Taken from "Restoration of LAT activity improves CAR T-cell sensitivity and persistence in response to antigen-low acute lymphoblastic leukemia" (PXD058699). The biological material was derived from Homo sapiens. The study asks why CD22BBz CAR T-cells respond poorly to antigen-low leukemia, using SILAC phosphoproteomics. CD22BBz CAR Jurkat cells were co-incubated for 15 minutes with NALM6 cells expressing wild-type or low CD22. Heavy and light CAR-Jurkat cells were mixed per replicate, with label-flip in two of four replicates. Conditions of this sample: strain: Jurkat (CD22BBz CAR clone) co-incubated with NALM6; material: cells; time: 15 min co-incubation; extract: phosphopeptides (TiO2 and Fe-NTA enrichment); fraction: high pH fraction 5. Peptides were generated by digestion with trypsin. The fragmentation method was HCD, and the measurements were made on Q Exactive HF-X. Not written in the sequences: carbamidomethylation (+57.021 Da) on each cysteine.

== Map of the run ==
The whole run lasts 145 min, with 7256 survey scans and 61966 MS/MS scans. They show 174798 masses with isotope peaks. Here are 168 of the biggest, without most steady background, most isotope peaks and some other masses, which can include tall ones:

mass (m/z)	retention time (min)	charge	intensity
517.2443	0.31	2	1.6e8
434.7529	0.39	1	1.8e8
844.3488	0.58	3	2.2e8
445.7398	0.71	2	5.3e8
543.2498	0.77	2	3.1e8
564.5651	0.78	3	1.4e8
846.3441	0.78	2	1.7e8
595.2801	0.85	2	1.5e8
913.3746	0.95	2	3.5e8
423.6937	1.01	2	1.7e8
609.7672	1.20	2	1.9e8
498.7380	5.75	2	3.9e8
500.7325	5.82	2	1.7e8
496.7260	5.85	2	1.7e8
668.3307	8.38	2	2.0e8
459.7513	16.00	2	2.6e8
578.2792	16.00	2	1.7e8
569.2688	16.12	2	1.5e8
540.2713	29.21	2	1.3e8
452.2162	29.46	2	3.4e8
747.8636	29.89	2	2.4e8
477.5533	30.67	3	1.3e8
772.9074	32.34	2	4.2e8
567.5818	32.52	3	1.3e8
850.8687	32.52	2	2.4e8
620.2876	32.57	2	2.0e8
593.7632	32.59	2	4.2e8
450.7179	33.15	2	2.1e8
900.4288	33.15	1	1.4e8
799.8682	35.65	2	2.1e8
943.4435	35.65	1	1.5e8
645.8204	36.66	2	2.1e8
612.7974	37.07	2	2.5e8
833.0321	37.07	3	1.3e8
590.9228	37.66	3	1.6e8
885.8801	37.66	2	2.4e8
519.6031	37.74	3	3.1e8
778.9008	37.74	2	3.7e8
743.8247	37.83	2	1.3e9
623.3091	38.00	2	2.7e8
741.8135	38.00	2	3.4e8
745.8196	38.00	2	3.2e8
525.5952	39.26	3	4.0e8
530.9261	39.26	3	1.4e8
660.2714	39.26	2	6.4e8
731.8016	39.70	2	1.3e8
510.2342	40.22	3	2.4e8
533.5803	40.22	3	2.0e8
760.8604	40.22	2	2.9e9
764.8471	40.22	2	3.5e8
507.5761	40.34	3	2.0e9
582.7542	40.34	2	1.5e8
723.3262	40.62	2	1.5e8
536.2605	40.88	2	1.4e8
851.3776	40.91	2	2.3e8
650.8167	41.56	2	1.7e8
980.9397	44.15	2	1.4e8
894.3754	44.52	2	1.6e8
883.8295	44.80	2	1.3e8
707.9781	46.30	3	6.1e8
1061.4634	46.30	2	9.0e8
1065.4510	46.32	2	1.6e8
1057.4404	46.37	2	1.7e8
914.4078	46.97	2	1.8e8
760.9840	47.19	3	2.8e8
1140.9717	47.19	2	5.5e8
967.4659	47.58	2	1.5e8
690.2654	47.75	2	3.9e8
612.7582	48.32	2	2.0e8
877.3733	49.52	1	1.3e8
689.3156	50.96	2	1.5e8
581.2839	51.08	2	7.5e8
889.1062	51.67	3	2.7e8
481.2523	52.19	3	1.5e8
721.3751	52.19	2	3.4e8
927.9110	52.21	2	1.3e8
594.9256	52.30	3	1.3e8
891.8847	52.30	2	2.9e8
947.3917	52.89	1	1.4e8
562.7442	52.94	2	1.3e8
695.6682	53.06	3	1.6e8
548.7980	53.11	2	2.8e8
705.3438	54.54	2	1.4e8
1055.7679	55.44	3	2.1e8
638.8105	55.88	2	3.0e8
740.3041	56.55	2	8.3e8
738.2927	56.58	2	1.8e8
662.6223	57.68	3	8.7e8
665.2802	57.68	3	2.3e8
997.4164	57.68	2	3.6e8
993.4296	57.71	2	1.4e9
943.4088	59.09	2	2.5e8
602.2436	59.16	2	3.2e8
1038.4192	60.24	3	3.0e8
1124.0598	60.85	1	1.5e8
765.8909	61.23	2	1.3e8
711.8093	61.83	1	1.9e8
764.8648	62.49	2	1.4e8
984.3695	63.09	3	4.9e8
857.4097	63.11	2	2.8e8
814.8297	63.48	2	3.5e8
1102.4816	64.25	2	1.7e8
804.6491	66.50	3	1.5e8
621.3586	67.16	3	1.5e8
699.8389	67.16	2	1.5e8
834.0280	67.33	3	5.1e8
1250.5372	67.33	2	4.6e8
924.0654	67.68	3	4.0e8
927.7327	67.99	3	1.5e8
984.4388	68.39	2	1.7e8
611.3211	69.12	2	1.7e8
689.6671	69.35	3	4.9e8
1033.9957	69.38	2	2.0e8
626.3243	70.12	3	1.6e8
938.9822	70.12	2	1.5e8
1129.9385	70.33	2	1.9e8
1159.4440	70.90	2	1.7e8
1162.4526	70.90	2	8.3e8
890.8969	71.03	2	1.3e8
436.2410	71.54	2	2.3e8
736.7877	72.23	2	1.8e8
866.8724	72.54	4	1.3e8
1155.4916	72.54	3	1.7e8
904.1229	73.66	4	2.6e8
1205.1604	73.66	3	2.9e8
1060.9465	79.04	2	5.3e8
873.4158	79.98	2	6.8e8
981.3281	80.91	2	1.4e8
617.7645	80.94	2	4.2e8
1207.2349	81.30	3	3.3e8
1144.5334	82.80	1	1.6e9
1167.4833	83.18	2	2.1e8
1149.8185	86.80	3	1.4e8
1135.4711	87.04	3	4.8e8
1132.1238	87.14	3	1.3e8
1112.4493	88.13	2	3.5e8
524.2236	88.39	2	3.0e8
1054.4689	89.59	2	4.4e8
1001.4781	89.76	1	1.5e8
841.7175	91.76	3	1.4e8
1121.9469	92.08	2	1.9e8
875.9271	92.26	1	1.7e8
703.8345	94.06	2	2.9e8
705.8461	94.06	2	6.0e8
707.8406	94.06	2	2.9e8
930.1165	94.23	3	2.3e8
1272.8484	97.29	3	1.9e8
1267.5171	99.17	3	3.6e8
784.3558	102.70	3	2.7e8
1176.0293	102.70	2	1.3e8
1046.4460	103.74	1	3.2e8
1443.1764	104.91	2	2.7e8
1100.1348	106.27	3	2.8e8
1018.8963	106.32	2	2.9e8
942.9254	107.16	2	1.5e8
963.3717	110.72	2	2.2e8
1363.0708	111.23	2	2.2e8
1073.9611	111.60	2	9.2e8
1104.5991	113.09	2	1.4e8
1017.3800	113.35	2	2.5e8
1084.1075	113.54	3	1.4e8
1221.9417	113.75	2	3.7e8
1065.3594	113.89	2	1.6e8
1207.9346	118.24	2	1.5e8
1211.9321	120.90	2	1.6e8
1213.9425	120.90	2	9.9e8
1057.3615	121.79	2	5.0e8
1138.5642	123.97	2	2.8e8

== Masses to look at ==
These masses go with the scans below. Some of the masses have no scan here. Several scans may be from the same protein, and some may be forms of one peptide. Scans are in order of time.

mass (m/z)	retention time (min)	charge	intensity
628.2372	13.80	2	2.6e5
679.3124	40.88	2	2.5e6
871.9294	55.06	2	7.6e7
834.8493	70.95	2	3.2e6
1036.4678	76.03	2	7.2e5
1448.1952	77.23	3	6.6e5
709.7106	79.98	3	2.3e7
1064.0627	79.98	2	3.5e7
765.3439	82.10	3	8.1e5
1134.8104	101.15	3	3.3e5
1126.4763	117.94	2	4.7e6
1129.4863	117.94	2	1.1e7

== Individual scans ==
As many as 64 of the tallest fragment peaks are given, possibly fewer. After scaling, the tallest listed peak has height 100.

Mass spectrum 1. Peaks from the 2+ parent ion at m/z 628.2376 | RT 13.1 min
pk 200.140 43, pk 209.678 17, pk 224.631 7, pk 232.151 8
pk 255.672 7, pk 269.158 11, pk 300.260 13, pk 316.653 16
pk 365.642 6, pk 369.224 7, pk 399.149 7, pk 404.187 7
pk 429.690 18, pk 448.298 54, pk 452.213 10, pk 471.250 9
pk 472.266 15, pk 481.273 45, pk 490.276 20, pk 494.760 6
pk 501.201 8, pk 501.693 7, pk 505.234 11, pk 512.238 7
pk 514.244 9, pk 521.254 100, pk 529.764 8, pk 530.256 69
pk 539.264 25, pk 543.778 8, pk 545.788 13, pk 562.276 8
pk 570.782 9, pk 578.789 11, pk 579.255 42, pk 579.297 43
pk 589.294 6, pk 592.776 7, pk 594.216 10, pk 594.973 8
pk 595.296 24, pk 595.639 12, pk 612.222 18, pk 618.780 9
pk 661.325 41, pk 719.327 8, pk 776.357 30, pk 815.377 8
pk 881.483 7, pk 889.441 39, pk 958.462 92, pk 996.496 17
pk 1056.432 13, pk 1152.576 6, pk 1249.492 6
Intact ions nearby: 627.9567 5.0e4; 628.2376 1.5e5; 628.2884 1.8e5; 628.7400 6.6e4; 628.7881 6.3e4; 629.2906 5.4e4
Possible sequences:
  QSSCLS[Phospho]LLS[Phospho]T 15%
  QSSCLSLLS[Phospho]T[Phospho] 15%
  QSS[Phospho]CLSLLS[Phospho]T 5%
  QSS[Phospho]CLS[Phospho]LLST 5%
Ion assignments for the leading candidate:
precursor-H3PO4 2+	579.255

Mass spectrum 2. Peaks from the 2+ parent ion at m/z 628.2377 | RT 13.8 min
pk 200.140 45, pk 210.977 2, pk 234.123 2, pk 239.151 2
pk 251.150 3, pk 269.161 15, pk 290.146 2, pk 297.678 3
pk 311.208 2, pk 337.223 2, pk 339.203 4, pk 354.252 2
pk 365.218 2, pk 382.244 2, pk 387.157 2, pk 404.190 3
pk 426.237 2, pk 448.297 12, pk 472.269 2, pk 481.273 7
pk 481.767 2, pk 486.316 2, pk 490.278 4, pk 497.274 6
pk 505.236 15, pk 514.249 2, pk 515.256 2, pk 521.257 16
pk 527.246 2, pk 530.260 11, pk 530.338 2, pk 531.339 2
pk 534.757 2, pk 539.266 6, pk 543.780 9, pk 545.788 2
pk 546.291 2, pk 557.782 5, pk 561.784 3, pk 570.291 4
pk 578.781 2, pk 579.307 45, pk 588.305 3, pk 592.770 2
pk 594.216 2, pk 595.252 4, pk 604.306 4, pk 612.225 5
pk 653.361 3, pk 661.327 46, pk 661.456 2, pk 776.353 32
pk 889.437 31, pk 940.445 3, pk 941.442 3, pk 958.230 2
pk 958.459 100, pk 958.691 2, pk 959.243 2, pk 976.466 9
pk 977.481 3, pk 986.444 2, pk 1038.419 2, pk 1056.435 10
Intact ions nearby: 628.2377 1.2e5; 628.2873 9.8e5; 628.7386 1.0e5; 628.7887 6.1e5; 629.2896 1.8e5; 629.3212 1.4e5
Possible sequences:
  QSS[Phospho]CLSLLS[Phospho]T 10%
  QSSCLS[Phospho]LLS[Phospho]T 10%
  QSSCLSLLS[Phospho]T[Phospho] 10%
  QS[Phospho]SCLSLLS[Phospho]T 10%
Ion assignments for the leading candidate:
b9-H3PO4	1038.419

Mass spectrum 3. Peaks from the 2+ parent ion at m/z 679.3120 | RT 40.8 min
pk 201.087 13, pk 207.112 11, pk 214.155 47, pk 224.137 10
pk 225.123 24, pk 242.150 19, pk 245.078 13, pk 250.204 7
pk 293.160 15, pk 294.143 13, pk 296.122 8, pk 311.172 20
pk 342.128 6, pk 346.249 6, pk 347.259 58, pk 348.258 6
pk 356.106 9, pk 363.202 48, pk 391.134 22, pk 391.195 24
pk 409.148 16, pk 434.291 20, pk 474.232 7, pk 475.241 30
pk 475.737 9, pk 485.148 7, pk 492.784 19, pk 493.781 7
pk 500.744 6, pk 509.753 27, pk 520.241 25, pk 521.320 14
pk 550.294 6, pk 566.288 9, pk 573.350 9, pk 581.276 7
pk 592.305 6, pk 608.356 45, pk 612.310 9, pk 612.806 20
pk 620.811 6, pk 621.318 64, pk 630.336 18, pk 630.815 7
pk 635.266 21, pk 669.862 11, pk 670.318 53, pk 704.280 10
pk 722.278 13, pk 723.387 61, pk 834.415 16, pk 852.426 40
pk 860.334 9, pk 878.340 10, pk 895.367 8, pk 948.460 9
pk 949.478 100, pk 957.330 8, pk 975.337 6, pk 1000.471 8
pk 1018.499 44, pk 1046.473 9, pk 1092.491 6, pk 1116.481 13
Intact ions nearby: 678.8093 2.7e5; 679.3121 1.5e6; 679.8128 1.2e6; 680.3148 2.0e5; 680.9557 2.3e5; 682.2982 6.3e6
Possible sequences:
  QLS[Phospho]PEDSSSPVK[Label:2H(4)] 99%
Ion assignments:
a2	214.155
b2-H2O	224.137
b2-NH3	225.123
b2	242.150
int(ED)	245.078
y2	250.204
b3-H3PO4	311.172
int(PED)	342.128
y3	347.259
b3-H2O	391.134
b3	409.148
y4	434.291
y9 2+	475.241
y10-H3PO4 2+	509.753
y5	521.320
y6	608.356
y7	723.387
y8-H2O	834.415
y8	852.426
y9	949.478
y10-H3PO4	1018.499
y10	1116.481

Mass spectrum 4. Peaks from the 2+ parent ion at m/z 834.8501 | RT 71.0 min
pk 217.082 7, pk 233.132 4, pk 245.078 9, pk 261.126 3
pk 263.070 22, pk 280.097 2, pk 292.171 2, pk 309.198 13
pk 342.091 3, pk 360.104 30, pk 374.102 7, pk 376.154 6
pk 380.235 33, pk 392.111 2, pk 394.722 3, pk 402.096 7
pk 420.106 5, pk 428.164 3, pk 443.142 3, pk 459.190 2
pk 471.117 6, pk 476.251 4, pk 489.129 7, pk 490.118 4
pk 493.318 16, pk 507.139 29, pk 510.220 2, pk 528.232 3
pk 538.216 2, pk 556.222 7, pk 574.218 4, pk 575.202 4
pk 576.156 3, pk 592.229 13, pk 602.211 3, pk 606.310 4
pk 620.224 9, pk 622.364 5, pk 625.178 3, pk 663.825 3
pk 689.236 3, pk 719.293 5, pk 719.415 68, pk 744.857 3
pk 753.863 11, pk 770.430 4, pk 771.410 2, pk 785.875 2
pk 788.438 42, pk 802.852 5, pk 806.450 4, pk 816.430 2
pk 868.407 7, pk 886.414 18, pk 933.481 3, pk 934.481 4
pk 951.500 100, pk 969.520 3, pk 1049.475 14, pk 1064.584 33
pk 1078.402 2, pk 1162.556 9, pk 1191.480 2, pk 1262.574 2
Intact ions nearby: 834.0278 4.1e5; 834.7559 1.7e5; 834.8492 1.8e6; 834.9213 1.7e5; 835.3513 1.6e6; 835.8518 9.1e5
Possible sequences:
  DEDM[Oxidation]LYS[Phospho]PELAQR[Label:13C(6)] 99%
Ion assignments:
a2	217.082
int(M[Oxidation]L-CO)	233.132
b2	245.078
int(M[Oxidation]L)	261.126
int(DM[Oxidation])	263.070
y2-NH3	292.171
y2	309.198
b3-H2O	342.091
b3	360.104
int(EDM[Oxidation]-H2O)	374.102
int(DM[Oxidation]L)	376.154
y3	380.235
int(EDM[Oxidation])	392.111
y7-H3PO4 2+	394.722
b4-CH4SO	443.142
y8-H3PO4 2+	476.251
b4-H2O	489.129
y4	493.318
b4	507.139
b5-CH4SO	556.222
a5	592.229
b5-H2O	602.211
y10-H3PO4 2+	606.310
b5	620.224
y5	622.364
y11-H3PO4 2+	663.825
b6-CH4SO	719.293
y6	719.415
y7-H3PO4	788.438
precursor-CH4SO 2+	802.852
y7-H2O	868.407
y7	886.414
y8-H3PO4	951.500
y8	1049.475
y9-H3PO4	1064.584
b9-H3PO4	1078.402
y9	1162.556
b10-H3PO4	1191.480

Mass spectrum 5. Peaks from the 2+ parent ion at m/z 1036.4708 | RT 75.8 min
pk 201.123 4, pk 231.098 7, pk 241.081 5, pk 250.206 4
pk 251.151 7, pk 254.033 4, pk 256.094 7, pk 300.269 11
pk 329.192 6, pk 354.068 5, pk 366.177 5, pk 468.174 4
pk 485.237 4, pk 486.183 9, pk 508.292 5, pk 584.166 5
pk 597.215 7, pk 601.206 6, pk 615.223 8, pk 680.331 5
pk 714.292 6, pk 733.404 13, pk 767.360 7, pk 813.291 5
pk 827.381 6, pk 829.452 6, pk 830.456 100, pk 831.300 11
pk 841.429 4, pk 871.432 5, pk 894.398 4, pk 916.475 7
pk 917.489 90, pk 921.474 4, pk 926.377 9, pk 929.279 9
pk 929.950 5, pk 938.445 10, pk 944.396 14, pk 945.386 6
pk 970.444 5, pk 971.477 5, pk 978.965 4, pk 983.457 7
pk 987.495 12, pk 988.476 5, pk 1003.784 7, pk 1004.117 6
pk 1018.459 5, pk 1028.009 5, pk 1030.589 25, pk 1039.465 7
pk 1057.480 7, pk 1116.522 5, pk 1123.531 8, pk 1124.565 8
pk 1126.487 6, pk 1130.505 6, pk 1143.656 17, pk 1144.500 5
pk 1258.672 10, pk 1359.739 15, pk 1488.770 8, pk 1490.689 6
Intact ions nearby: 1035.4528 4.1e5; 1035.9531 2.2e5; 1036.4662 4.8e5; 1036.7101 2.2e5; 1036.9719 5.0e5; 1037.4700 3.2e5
Possible sequences:
  TES[Phospho]GEETDLISPPQEEVK[Label:2H(4)] 85%
  T[Phospho]ESGEETDLISPPQEEVK[Label:2H(4)] 15%
Ion assignments for the leading candidate:
int(IS)	201.123
b2	231.098
y2	250.206
int(ES[Phospho]G)	354.068
b5-H3PO4	486.183
y4	508.292
b5	584.166
b6-H3PO4	615.223
y6	733.404
y7	830.456
b8-H3PO4	831.300
y8	917.489
b8	929.279
b10-H3PO4	1057.480
y10	1143.656
b11-H3PO4	1144.500
y12	1359.739
y13	1488.770

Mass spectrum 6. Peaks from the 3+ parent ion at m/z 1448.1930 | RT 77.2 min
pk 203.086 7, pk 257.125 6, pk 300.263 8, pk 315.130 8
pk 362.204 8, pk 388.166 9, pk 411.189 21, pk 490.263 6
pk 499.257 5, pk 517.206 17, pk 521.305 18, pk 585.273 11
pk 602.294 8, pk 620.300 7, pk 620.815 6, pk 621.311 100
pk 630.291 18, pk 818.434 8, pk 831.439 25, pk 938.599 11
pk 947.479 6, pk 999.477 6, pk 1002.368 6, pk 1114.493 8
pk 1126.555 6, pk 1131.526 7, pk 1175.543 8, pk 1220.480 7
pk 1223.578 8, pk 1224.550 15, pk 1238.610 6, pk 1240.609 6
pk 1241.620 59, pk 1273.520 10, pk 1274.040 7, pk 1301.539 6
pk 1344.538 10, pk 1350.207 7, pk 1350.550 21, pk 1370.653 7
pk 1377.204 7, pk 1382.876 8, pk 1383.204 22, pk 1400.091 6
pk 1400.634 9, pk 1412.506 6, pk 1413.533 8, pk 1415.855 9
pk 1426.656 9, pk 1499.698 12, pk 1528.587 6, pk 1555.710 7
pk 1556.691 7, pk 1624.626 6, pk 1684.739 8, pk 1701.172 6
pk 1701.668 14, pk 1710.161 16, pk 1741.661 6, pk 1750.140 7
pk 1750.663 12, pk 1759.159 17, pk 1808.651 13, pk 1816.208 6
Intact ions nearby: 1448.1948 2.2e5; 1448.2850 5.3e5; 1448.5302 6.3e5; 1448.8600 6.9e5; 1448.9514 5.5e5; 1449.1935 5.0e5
Possible sequences:
  MAGQEIPEEGREVEEFS[Phospho]EDDDEDDS[Phospho]DDS[Phospho]EAEKQSQK 75%
Ion assignments:
b2	203.086
y3	362.204
b4	388.166
y4	490.263
b5	517.206
a6	602.294
b6	630.291
y7	818.434
y8	947.479
y9	1114.493
y10-H3PO4	1131.526
y11	1344.538
y12-H3PO4	1413.533
b13	1426.656
y13-H3PO4	1528.587
b14	1555.710
b15	1684.739

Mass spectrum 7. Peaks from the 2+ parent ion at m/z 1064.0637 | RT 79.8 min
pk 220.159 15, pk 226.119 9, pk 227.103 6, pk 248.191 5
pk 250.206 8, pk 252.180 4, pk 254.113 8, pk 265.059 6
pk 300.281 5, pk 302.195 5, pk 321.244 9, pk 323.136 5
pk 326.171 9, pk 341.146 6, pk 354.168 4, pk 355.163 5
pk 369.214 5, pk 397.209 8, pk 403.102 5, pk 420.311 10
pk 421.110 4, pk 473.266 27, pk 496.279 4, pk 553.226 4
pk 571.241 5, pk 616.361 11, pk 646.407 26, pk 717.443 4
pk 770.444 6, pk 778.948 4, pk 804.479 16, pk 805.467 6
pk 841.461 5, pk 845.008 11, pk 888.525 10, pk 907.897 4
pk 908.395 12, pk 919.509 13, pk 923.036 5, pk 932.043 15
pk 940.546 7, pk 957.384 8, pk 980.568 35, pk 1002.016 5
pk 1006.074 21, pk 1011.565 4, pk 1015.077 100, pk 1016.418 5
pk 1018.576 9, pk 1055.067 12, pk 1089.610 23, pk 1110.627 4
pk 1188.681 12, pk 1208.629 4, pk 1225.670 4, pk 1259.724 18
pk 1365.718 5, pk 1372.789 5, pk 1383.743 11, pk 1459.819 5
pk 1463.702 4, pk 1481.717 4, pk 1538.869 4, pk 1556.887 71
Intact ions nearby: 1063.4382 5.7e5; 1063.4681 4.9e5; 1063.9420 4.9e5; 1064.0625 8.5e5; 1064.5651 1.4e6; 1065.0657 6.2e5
Possible sequences:
  S[Phospho]PSSK[Label:2H(4)]PSLAVAVDSAPEVAVK[Label:2H(4)] 99%
Ion assignments:
int(SK[Label:2H(4)])	220.159
int(PE)	227.103
y2	250.206
b3-H3PO4	254.113
b2	265.059
y3	321.244
int(PEV)	326.171
b4-H3PO4	341.146
int(PSLA)	369.214
int(APEV)	397.209
y4	420.311
b4-H2O	421.110
b5-H3PO4	473.266
int(PEVAV)	496.279
b5-H2O	553.226
b5	571.241
y6	646.407
y7	717.443
b8-H3PO4	770.444
y16 2+	778.948
y8	804.479
b9-H3PO4	841.461
y17 2+	845.008
y18 2+	888.525
y9	919.509
y19-H2O 2+	923.036
y19 2+	932.043
b10-H3PO4	940.546
y20 2+	980.568
b11-H3PO4	1011.565
precursor-H3PO4 2+	1015.077
y10	1018.576
precursor-H2O 2+	1055.067
y11	1089.610
y12	1188.681
b12	1208.629
b13-H3PO4	1225.670
y13	1259.724
y14	1372.789
b15-H3PO4	1383.743
y15	1459.819
b15-H2O	1463.702
b15	1481.717
y16-H2O	1538.869
y16	1556.887

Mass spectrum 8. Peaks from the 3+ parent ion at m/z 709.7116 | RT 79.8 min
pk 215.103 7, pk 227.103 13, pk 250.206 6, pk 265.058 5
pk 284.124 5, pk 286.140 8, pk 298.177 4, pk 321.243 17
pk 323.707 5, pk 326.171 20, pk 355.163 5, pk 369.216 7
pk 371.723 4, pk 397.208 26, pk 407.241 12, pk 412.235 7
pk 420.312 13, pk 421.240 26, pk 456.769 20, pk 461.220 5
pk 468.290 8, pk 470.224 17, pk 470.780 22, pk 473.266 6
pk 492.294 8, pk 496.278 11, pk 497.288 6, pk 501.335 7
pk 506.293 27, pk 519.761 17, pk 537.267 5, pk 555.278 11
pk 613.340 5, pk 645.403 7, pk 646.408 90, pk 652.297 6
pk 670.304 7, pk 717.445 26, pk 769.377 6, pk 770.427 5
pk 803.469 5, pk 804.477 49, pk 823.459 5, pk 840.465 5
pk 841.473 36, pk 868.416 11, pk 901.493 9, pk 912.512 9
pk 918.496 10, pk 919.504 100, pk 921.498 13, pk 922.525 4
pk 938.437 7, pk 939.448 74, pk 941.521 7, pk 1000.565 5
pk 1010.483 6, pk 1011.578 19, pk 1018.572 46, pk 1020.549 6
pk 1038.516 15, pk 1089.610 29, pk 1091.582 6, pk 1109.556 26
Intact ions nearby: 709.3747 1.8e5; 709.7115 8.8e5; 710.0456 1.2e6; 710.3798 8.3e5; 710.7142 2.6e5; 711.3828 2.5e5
Possible sequences:
  S[Phospho]PSSK[Label:2H(4)]PSLAVAVDSAPEVAVK[Label:2H(4)] 40%
  SPSS[Phospho]K[Label:2H(4)]PSLAVAVDSAPEVAVK[Label:2H(4)] 25%
  SPS[Phospho]SK[Label:2H(4)]PSLAVAVDSAPEVAVK[Label:2H(4)] 20%
  SPSSK[Label:2H(4)]PS[Phospho]LAVAVDSAPEVAVK[Label:2H(4)] 10%
Ion assignments for the leading candidate:
int(VD)	215.103
int(PE)	227.103
y2	250.206
b2	265.058
int(AVD)	286.140
int(PSL)	298.177
y3	321.243
y6 2+	323.707
int(PEV)	326.171
int(PSLA)	369.216
int(APEV)	397.208
y4	420.312
b9-H3PO4 2+	421.240
b9-H2O 2+	461.220
b9 2+	470.224
b5-H3PO4	473.266
int(PEVAV)	496.278
b11-H3PO4 2+	506.293
b10 2+	519.761
b11 2+	555.278
b13-H3PO4 2+	613.340
y6	646.408
y7	717.445
y8	804.477
b9-H3PO4	841.473
b8	868.416
y9-H2O	901.493
y9	919.504
b9	939.448
y10-H2O	1000.565
b11-H3PO4	1011.578
y10	1018.572
b10	1038.516
y11	1089.610
b11	1109.556

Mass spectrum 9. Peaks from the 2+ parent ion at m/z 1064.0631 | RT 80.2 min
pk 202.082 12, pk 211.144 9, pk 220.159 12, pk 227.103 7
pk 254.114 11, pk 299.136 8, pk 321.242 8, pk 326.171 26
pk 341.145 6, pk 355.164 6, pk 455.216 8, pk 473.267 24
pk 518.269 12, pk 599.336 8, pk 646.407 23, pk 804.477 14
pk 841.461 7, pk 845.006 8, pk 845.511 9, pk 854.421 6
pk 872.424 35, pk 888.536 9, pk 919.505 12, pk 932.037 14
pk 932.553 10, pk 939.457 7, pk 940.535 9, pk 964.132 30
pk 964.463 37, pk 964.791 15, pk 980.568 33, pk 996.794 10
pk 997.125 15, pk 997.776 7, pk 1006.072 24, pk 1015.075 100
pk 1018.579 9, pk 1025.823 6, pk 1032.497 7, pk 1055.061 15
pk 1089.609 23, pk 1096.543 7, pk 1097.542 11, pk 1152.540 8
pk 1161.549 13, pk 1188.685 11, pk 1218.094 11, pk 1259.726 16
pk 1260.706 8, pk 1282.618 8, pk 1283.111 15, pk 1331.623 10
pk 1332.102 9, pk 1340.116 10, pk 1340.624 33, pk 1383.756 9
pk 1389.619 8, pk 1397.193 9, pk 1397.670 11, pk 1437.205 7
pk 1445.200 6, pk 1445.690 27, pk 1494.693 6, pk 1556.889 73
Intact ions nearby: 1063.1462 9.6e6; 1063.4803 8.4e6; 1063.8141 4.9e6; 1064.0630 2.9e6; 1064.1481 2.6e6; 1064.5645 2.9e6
The same precursor as scan 7 and at about the same time. Shared peaks include that scan's y11, y12, y13, y16, y17 2+, y18 2+, y19 2+ and y20 2+.
Possible sequences:
  S[Phospho]PSSK[Label:2H(4)]PSLAVAVDSAPEVAVK[Label:2H(4)] 99%
Ion assignments:
int(SK[Label:2H(4)])	220.159
int(PE)	227.103
b3-H3PO4	254.114
y3	321.242
int(PEV)	326.171
b4-H3PO4	341.145
b5-H3PO4	473.267
y6	646.407
y8	804.477
b9-H3PO4	841.461
y17 2+	845.006
y17 2+ isotope	845.511
b17 2+	854.421
y18 2+	888.536
y9	919.505
y19 2+	932.037
b9	939.457
b10-H3PO4	940.535
y20 2+	980.568
precursor-H3PO4 2+	1015.075
y10	1018.579
precursor-H2O 2+	1055.061
y11	1089.609
y12	1188.685
y13	1259.726
b15-H3PO4	1383.756
y16	1556.889

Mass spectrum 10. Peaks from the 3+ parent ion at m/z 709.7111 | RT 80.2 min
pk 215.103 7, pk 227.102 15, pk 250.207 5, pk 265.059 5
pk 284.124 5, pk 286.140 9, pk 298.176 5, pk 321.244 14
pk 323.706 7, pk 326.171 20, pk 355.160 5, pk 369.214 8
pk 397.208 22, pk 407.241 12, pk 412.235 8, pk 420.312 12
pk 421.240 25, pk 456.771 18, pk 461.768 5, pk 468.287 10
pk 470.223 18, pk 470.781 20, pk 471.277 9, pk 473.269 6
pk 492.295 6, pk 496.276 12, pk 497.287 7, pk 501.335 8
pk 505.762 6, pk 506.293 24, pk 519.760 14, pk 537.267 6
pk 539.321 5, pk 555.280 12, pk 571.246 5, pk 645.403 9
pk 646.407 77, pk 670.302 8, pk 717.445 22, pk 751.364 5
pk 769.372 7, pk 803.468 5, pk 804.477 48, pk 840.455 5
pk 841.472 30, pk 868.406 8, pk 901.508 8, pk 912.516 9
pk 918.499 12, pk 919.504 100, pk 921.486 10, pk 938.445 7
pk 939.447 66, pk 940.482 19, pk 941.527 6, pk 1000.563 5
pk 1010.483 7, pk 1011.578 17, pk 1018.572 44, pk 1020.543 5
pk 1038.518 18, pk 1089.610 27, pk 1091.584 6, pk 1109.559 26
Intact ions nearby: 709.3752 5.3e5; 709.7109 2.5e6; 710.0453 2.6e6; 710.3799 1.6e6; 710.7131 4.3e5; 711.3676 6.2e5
Possible sequences:
  S[Phospho]PSSK[Label:2H(4)]PSLAVAVDSAPEVAVK[Label:2H(4)] 45%
  SPSS[Phospho]K[Label:2H(4)]PSLAVAVDSAPEVAVK[Label:2H(4)] 25%
  SPS[Phospho]SK[Label:2H(4)]PSLAVAVDSAPEVAVK[Label:2H(4)] 20%
  SPSSK[Label:2H(4)]PS[Phospho]LAVAVDSAPEVAVK[Label:2H(4)] 5%
Ion assignments for the leading candidate:
int(VD)	215.103
int(PE)	227.102
y2	250.207
b2	265.059
int(AVD)	286.140
int(PSL)	298.176
y3	321.244
y6 2+	323.706
int(PEV)	326.171
int(PSLA)	369.214
int(APEV)	397.208
y4	420.312
b9-H3PO4 2+	421.240
b9 2+	470.223
b5-H3PO4	473.269
int(PEVAV)	496.276
b11-H3PO4 2+	506.293
b10 2+	519.760
int(PSLAVA)	539.321
b11 2+	555.280
b5	571.246
y6	646.407
y7	717.445
y8	804.477
b9-H3PO4	841.472
b8	868.406
y9	919.504
b9	939.447
y10-H2O	1000.563
b11-H3PO4	1011.578
y10	1018.572
b10	1038.518
y11	1089.610
b11	1109.559

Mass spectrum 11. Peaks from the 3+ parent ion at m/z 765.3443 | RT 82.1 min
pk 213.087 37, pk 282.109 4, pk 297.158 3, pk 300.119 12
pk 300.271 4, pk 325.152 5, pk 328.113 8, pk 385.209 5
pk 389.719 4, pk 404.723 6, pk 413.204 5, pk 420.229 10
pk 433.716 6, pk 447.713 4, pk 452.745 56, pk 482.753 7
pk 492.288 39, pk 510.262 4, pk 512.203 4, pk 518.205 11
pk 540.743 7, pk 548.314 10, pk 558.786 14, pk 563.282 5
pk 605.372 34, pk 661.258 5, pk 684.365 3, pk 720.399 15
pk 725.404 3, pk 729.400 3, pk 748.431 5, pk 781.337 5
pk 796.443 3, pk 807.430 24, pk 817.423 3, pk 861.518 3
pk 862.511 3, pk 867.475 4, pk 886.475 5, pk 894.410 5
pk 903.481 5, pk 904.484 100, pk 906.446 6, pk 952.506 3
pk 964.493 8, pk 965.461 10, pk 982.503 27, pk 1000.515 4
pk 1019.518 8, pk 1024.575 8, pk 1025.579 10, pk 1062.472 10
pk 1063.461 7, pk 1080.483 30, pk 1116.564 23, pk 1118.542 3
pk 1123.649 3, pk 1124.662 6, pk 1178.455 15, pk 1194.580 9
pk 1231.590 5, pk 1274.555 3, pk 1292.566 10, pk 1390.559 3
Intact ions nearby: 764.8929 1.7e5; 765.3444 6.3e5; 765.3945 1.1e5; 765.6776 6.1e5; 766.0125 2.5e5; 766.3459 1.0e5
Possible sequences:
  SS[Phospho]TR[Label:13C(6)]PPS[Phospho]IADPDPSDLPVDR[Label:13C(6)] 45%
  S[Phospho]STR[Label:13C(6)]PPS[Phospho]IADPDPSDLPVDR[Label:13C(6)] 35%
  SST[Phospho]R[Label:13C(6)]PPS[Phospho]IADPDPSDLPVDR[Label:13C(6)] 15%
Ion assignments for the leading candidate:
int(DP)	213.087
int(DPS-H2O)	282.109
int(DPS)	300.119
int(DPD)	328.113
int(PSDL)	413.204
b4-H3PO4	420.229
b8-H3PO4 2+	447.713
y8 2+	452.745
y4	492.288
y9 2+	510.262
int(PDPSD)	512.203
b4	518.205
b10-H3PO4 2+	540.743
y10 2+	558.786
y5	605.372
int(PPS[Phospho]IAD)	661.258
y6	720.399
b7-H3PO4	781.337
y7	807.430
y8-H2O	886.475
b8-H3PO4	894.410
y8	904.484
b9-H3PO4	965.461
y9	1019.518
b10-H3PO4	1080.483
y10	1116.564
b10	1178.455
y11	1231.590
b12-H3PO4	1292.566

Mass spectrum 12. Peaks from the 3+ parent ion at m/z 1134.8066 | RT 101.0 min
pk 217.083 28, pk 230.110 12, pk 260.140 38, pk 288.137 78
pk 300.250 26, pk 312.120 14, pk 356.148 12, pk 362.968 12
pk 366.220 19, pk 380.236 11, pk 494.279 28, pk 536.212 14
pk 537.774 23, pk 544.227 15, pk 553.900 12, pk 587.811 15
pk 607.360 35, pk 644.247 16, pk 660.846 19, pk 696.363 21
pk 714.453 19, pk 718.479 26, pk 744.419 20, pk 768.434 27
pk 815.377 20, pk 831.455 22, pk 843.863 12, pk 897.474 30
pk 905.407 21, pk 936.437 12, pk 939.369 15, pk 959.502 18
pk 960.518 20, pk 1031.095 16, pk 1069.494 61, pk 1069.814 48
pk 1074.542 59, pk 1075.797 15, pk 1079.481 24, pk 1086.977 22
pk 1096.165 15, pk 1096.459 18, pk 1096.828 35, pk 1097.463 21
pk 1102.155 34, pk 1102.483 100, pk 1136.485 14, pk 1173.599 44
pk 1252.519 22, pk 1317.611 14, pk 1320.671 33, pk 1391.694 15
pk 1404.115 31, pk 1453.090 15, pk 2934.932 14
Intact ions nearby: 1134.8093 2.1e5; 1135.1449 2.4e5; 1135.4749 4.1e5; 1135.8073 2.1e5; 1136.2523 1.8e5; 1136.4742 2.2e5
Possible sequences:
  TWIGDK[Label:2H(4)]S[Phospho]FEYS[Phospho]DCEEAFVDQSHLQANR[Label:13C(6)] 50%
  TWIGDK[Label:2H(4)]S[Phospho]FEY[Phospho]SDCEEAFVDQSHLQANR[Label:13C(6)] 25%
  TWIGDK[Label:2H(4)]SFEY[Phospho]S[Phospho]DCEEAFVDQSHLQANR[Label:13C(6)] 10%
Ion assignments for the leading candidate:
a2	260.140
b2	288.137
y3	366.220
y4	494.279
y9 2+	537.774
y5	607.360
y11 2+	660.846
y12 2+	696.363
y6	744.419
y7	831.455
y15 2+	905.407
y8	959.502
y9	1074.542
precursor-H3PO4 3+	1102.155
precursor-H3PO4 3+ isotope	1102.483
y10	1173.599
y11	1320.671
y12	1391.694

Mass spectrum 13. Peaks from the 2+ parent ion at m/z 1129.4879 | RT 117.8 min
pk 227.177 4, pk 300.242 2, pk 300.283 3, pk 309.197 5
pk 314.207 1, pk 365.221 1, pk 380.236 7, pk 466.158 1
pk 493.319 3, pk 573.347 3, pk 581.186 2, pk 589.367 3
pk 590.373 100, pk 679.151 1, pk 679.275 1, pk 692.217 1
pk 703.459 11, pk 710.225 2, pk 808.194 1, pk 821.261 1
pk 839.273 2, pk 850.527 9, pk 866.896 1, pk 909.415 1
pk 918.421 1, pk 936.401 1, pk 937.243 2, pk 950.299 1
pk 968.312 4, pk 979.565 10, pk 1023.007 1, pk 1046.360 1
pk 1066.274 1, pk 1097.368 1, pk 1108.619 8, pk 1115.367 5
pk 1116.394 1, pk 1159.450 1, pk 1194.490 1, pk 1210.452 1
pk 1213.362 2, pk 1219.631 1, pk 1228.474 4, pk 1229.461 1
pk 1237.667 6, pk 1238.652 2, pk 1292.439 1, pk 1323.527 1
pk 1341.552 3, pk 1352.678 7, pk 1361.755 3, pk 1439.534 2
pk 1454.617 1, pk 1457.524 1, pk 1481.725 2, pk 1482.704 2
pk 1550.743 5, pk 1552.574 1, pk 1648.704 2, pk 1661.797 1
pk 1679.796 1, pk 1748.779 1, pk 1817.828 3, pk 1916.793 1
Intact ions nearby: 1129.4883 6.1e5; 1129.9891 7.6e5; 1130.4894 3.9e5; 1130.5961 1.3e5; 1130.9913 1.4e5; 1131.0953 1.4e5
Possible sequences:
  LLSS[Phospho]ES[Phospho]EDEEEFIPLAQR[Label:13C(6)] 90%
  LLS[Phospho]SES[Phospho]EDEEEFIPLAQR[Label:13C(6)] 10%
Ion assignments for the leading candidate:
b2	227.177
y2	309.197
b3	314.207
y3	380.236
y4	493.319
y5-NH3	573.347
y5	590.373
b6-H3PO4	679.275
y6	703.459
y7	850.527
y8	979.565
y9	1108.619
y10-H2O	1219.631
y10	1237.667
y11	1352.678
b12-H3PO4	1457.524
y12	1481.725
y13-H3PO4	1550.743
y13	1648.704
y14-H3PO4	1679.796

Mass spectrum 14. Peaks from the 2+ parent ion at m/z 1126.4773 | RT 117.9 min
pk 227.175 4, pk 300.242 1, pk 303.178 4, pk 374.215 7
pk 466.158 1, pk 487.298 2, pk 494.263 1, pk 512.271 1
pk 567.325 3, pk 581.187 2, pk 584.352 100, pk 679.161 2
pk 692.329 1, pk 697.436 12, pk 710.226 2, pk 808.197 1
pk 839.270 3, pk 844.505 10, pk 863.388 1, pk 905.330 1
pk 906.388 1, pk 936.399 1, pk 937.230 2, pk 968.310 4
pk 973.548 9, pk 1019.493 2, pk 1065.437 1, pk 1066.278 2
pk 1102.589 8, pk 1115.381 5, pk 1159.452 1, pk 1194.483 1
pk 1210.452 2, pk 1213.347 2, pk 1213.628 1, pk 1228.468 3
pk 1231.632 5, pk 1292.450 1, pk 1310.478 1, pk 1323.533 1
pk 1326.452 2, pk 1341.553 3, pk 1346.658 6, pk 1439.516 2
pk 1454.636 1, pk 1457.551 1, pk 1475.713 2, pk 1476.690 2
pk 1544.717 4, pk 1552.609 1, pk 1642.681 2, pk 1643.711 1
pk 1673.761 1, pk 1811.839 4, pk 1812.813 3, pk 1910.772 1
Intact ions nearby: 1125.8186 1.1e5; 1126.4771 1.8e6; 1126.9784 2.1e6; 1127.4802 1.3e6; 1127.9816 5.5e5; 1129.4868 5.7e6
Relative to scan 13, the neutral mass is about 6.02 Da lighter. Shared peaks include that scan's b2. Shifted by that mass: that scan's y2 to 303.178, y3 to 374.215, y4 to 487.298, y5 to 584.352, y6 to 697.436.
Possible sequences:
  LLS[Phospho]SES[Phospho]EDEEEFIPLAQR 60%
  LLSS[Phospho]ES[Phospho]EDEEEFIPLAQR 40%
Ion assignments for the leading candidate:
b2	227.175
y2	303.178
y3	374.215
y4	487.298
b5-H3PO4	512.271
y5-NH3	567.325
y5	584.352
y6	697.436
y7	844.505
y8	973.548
y9	1102.589
y10-H2O	1213.628
y10	1231.632
b11-H3PO4	1310.478
y11	1346.658
y12	1475.713
y13-H3PO4	1544.717
y14-H3PO4	1673.761

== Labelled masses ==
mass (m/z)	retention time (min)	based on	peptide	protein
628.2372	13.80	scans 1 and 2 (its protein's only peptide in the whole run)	QSSCLS[Phospho]LLS[Phospho]T (only a guess)	CCDC171, if the peptide is right (rests on one peptide)
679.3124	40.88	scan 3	QLS[Phospho]PEDSSSPVK[Label:2H(4)]	EME1
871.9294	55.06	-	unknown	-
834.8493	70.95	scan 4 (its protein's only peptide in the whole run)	DEDM[Oxidation]LYS[Phospho]PELAQR[Label:13C(6)]	WBP11 (rests on one peptide)
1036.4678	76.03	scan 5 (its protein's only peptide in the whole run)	TES[Phospho]GEETDLISPPQEEVK[Label:2H(4)] (site uncertain)	TGOLN2 (rests on one peptide)
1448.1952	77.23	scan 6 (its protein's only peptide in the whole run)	MAGQEIPEEGREVEEFS[Phospho]EDDDEDDS[Phospho]DDS[Phospho]EAEKQSQK (uncertain)	WBP11, if the peptide is right (rests on one peptide)
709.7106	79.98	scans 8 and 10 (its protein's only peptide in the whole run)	S[Phospho]PSSK[Label:2H(4)]PSLAVAVDSAPEVAVK[Label:2H(4)] (site uncertain)	CDC40 (rests on one peptide)
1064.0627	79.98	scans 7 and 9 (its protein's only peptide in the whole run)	S[Phospho]PSSK[Label:2H(4)]PSLAVAVDSAPEVAVK[Label:2H(4)]	CDC40 (rests on one peptide)
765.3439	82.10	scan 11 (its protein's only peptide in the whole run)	SS[Phospho]TR[Label:13C(6)]PPS[Phospho]IADPDPSDLPVDR[Label:13C(6)] (site uncertain)	WBP1L (rests on one peptide)
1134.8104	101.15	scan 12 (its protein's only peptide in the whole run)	TWIGDK[Label:2H(4)]S[Phospho]FEYS[Phospho]DCEEAFVDQSHLQANR[Label:13C(6)] (site uncertain)	ZNF121 (rests on one peptide)
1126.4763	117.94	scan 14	LLS[Phospho]SES[Phospho]EDEEEFIPLAQR (site uncertain)	EME1
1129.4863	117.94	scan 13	LLSS[Phospho]ES[Phospho]EDEEEFIPLAQR[Label:13C(6)] (site uncertain)	EME1

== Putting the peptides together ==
- Scans 3, 13 and 14: 2 peptides of Structure-specific endonuclease subunit EME1 (EME1, Q96AY2). These scans cover residues 82-99 and 109-120 of its 570 residues.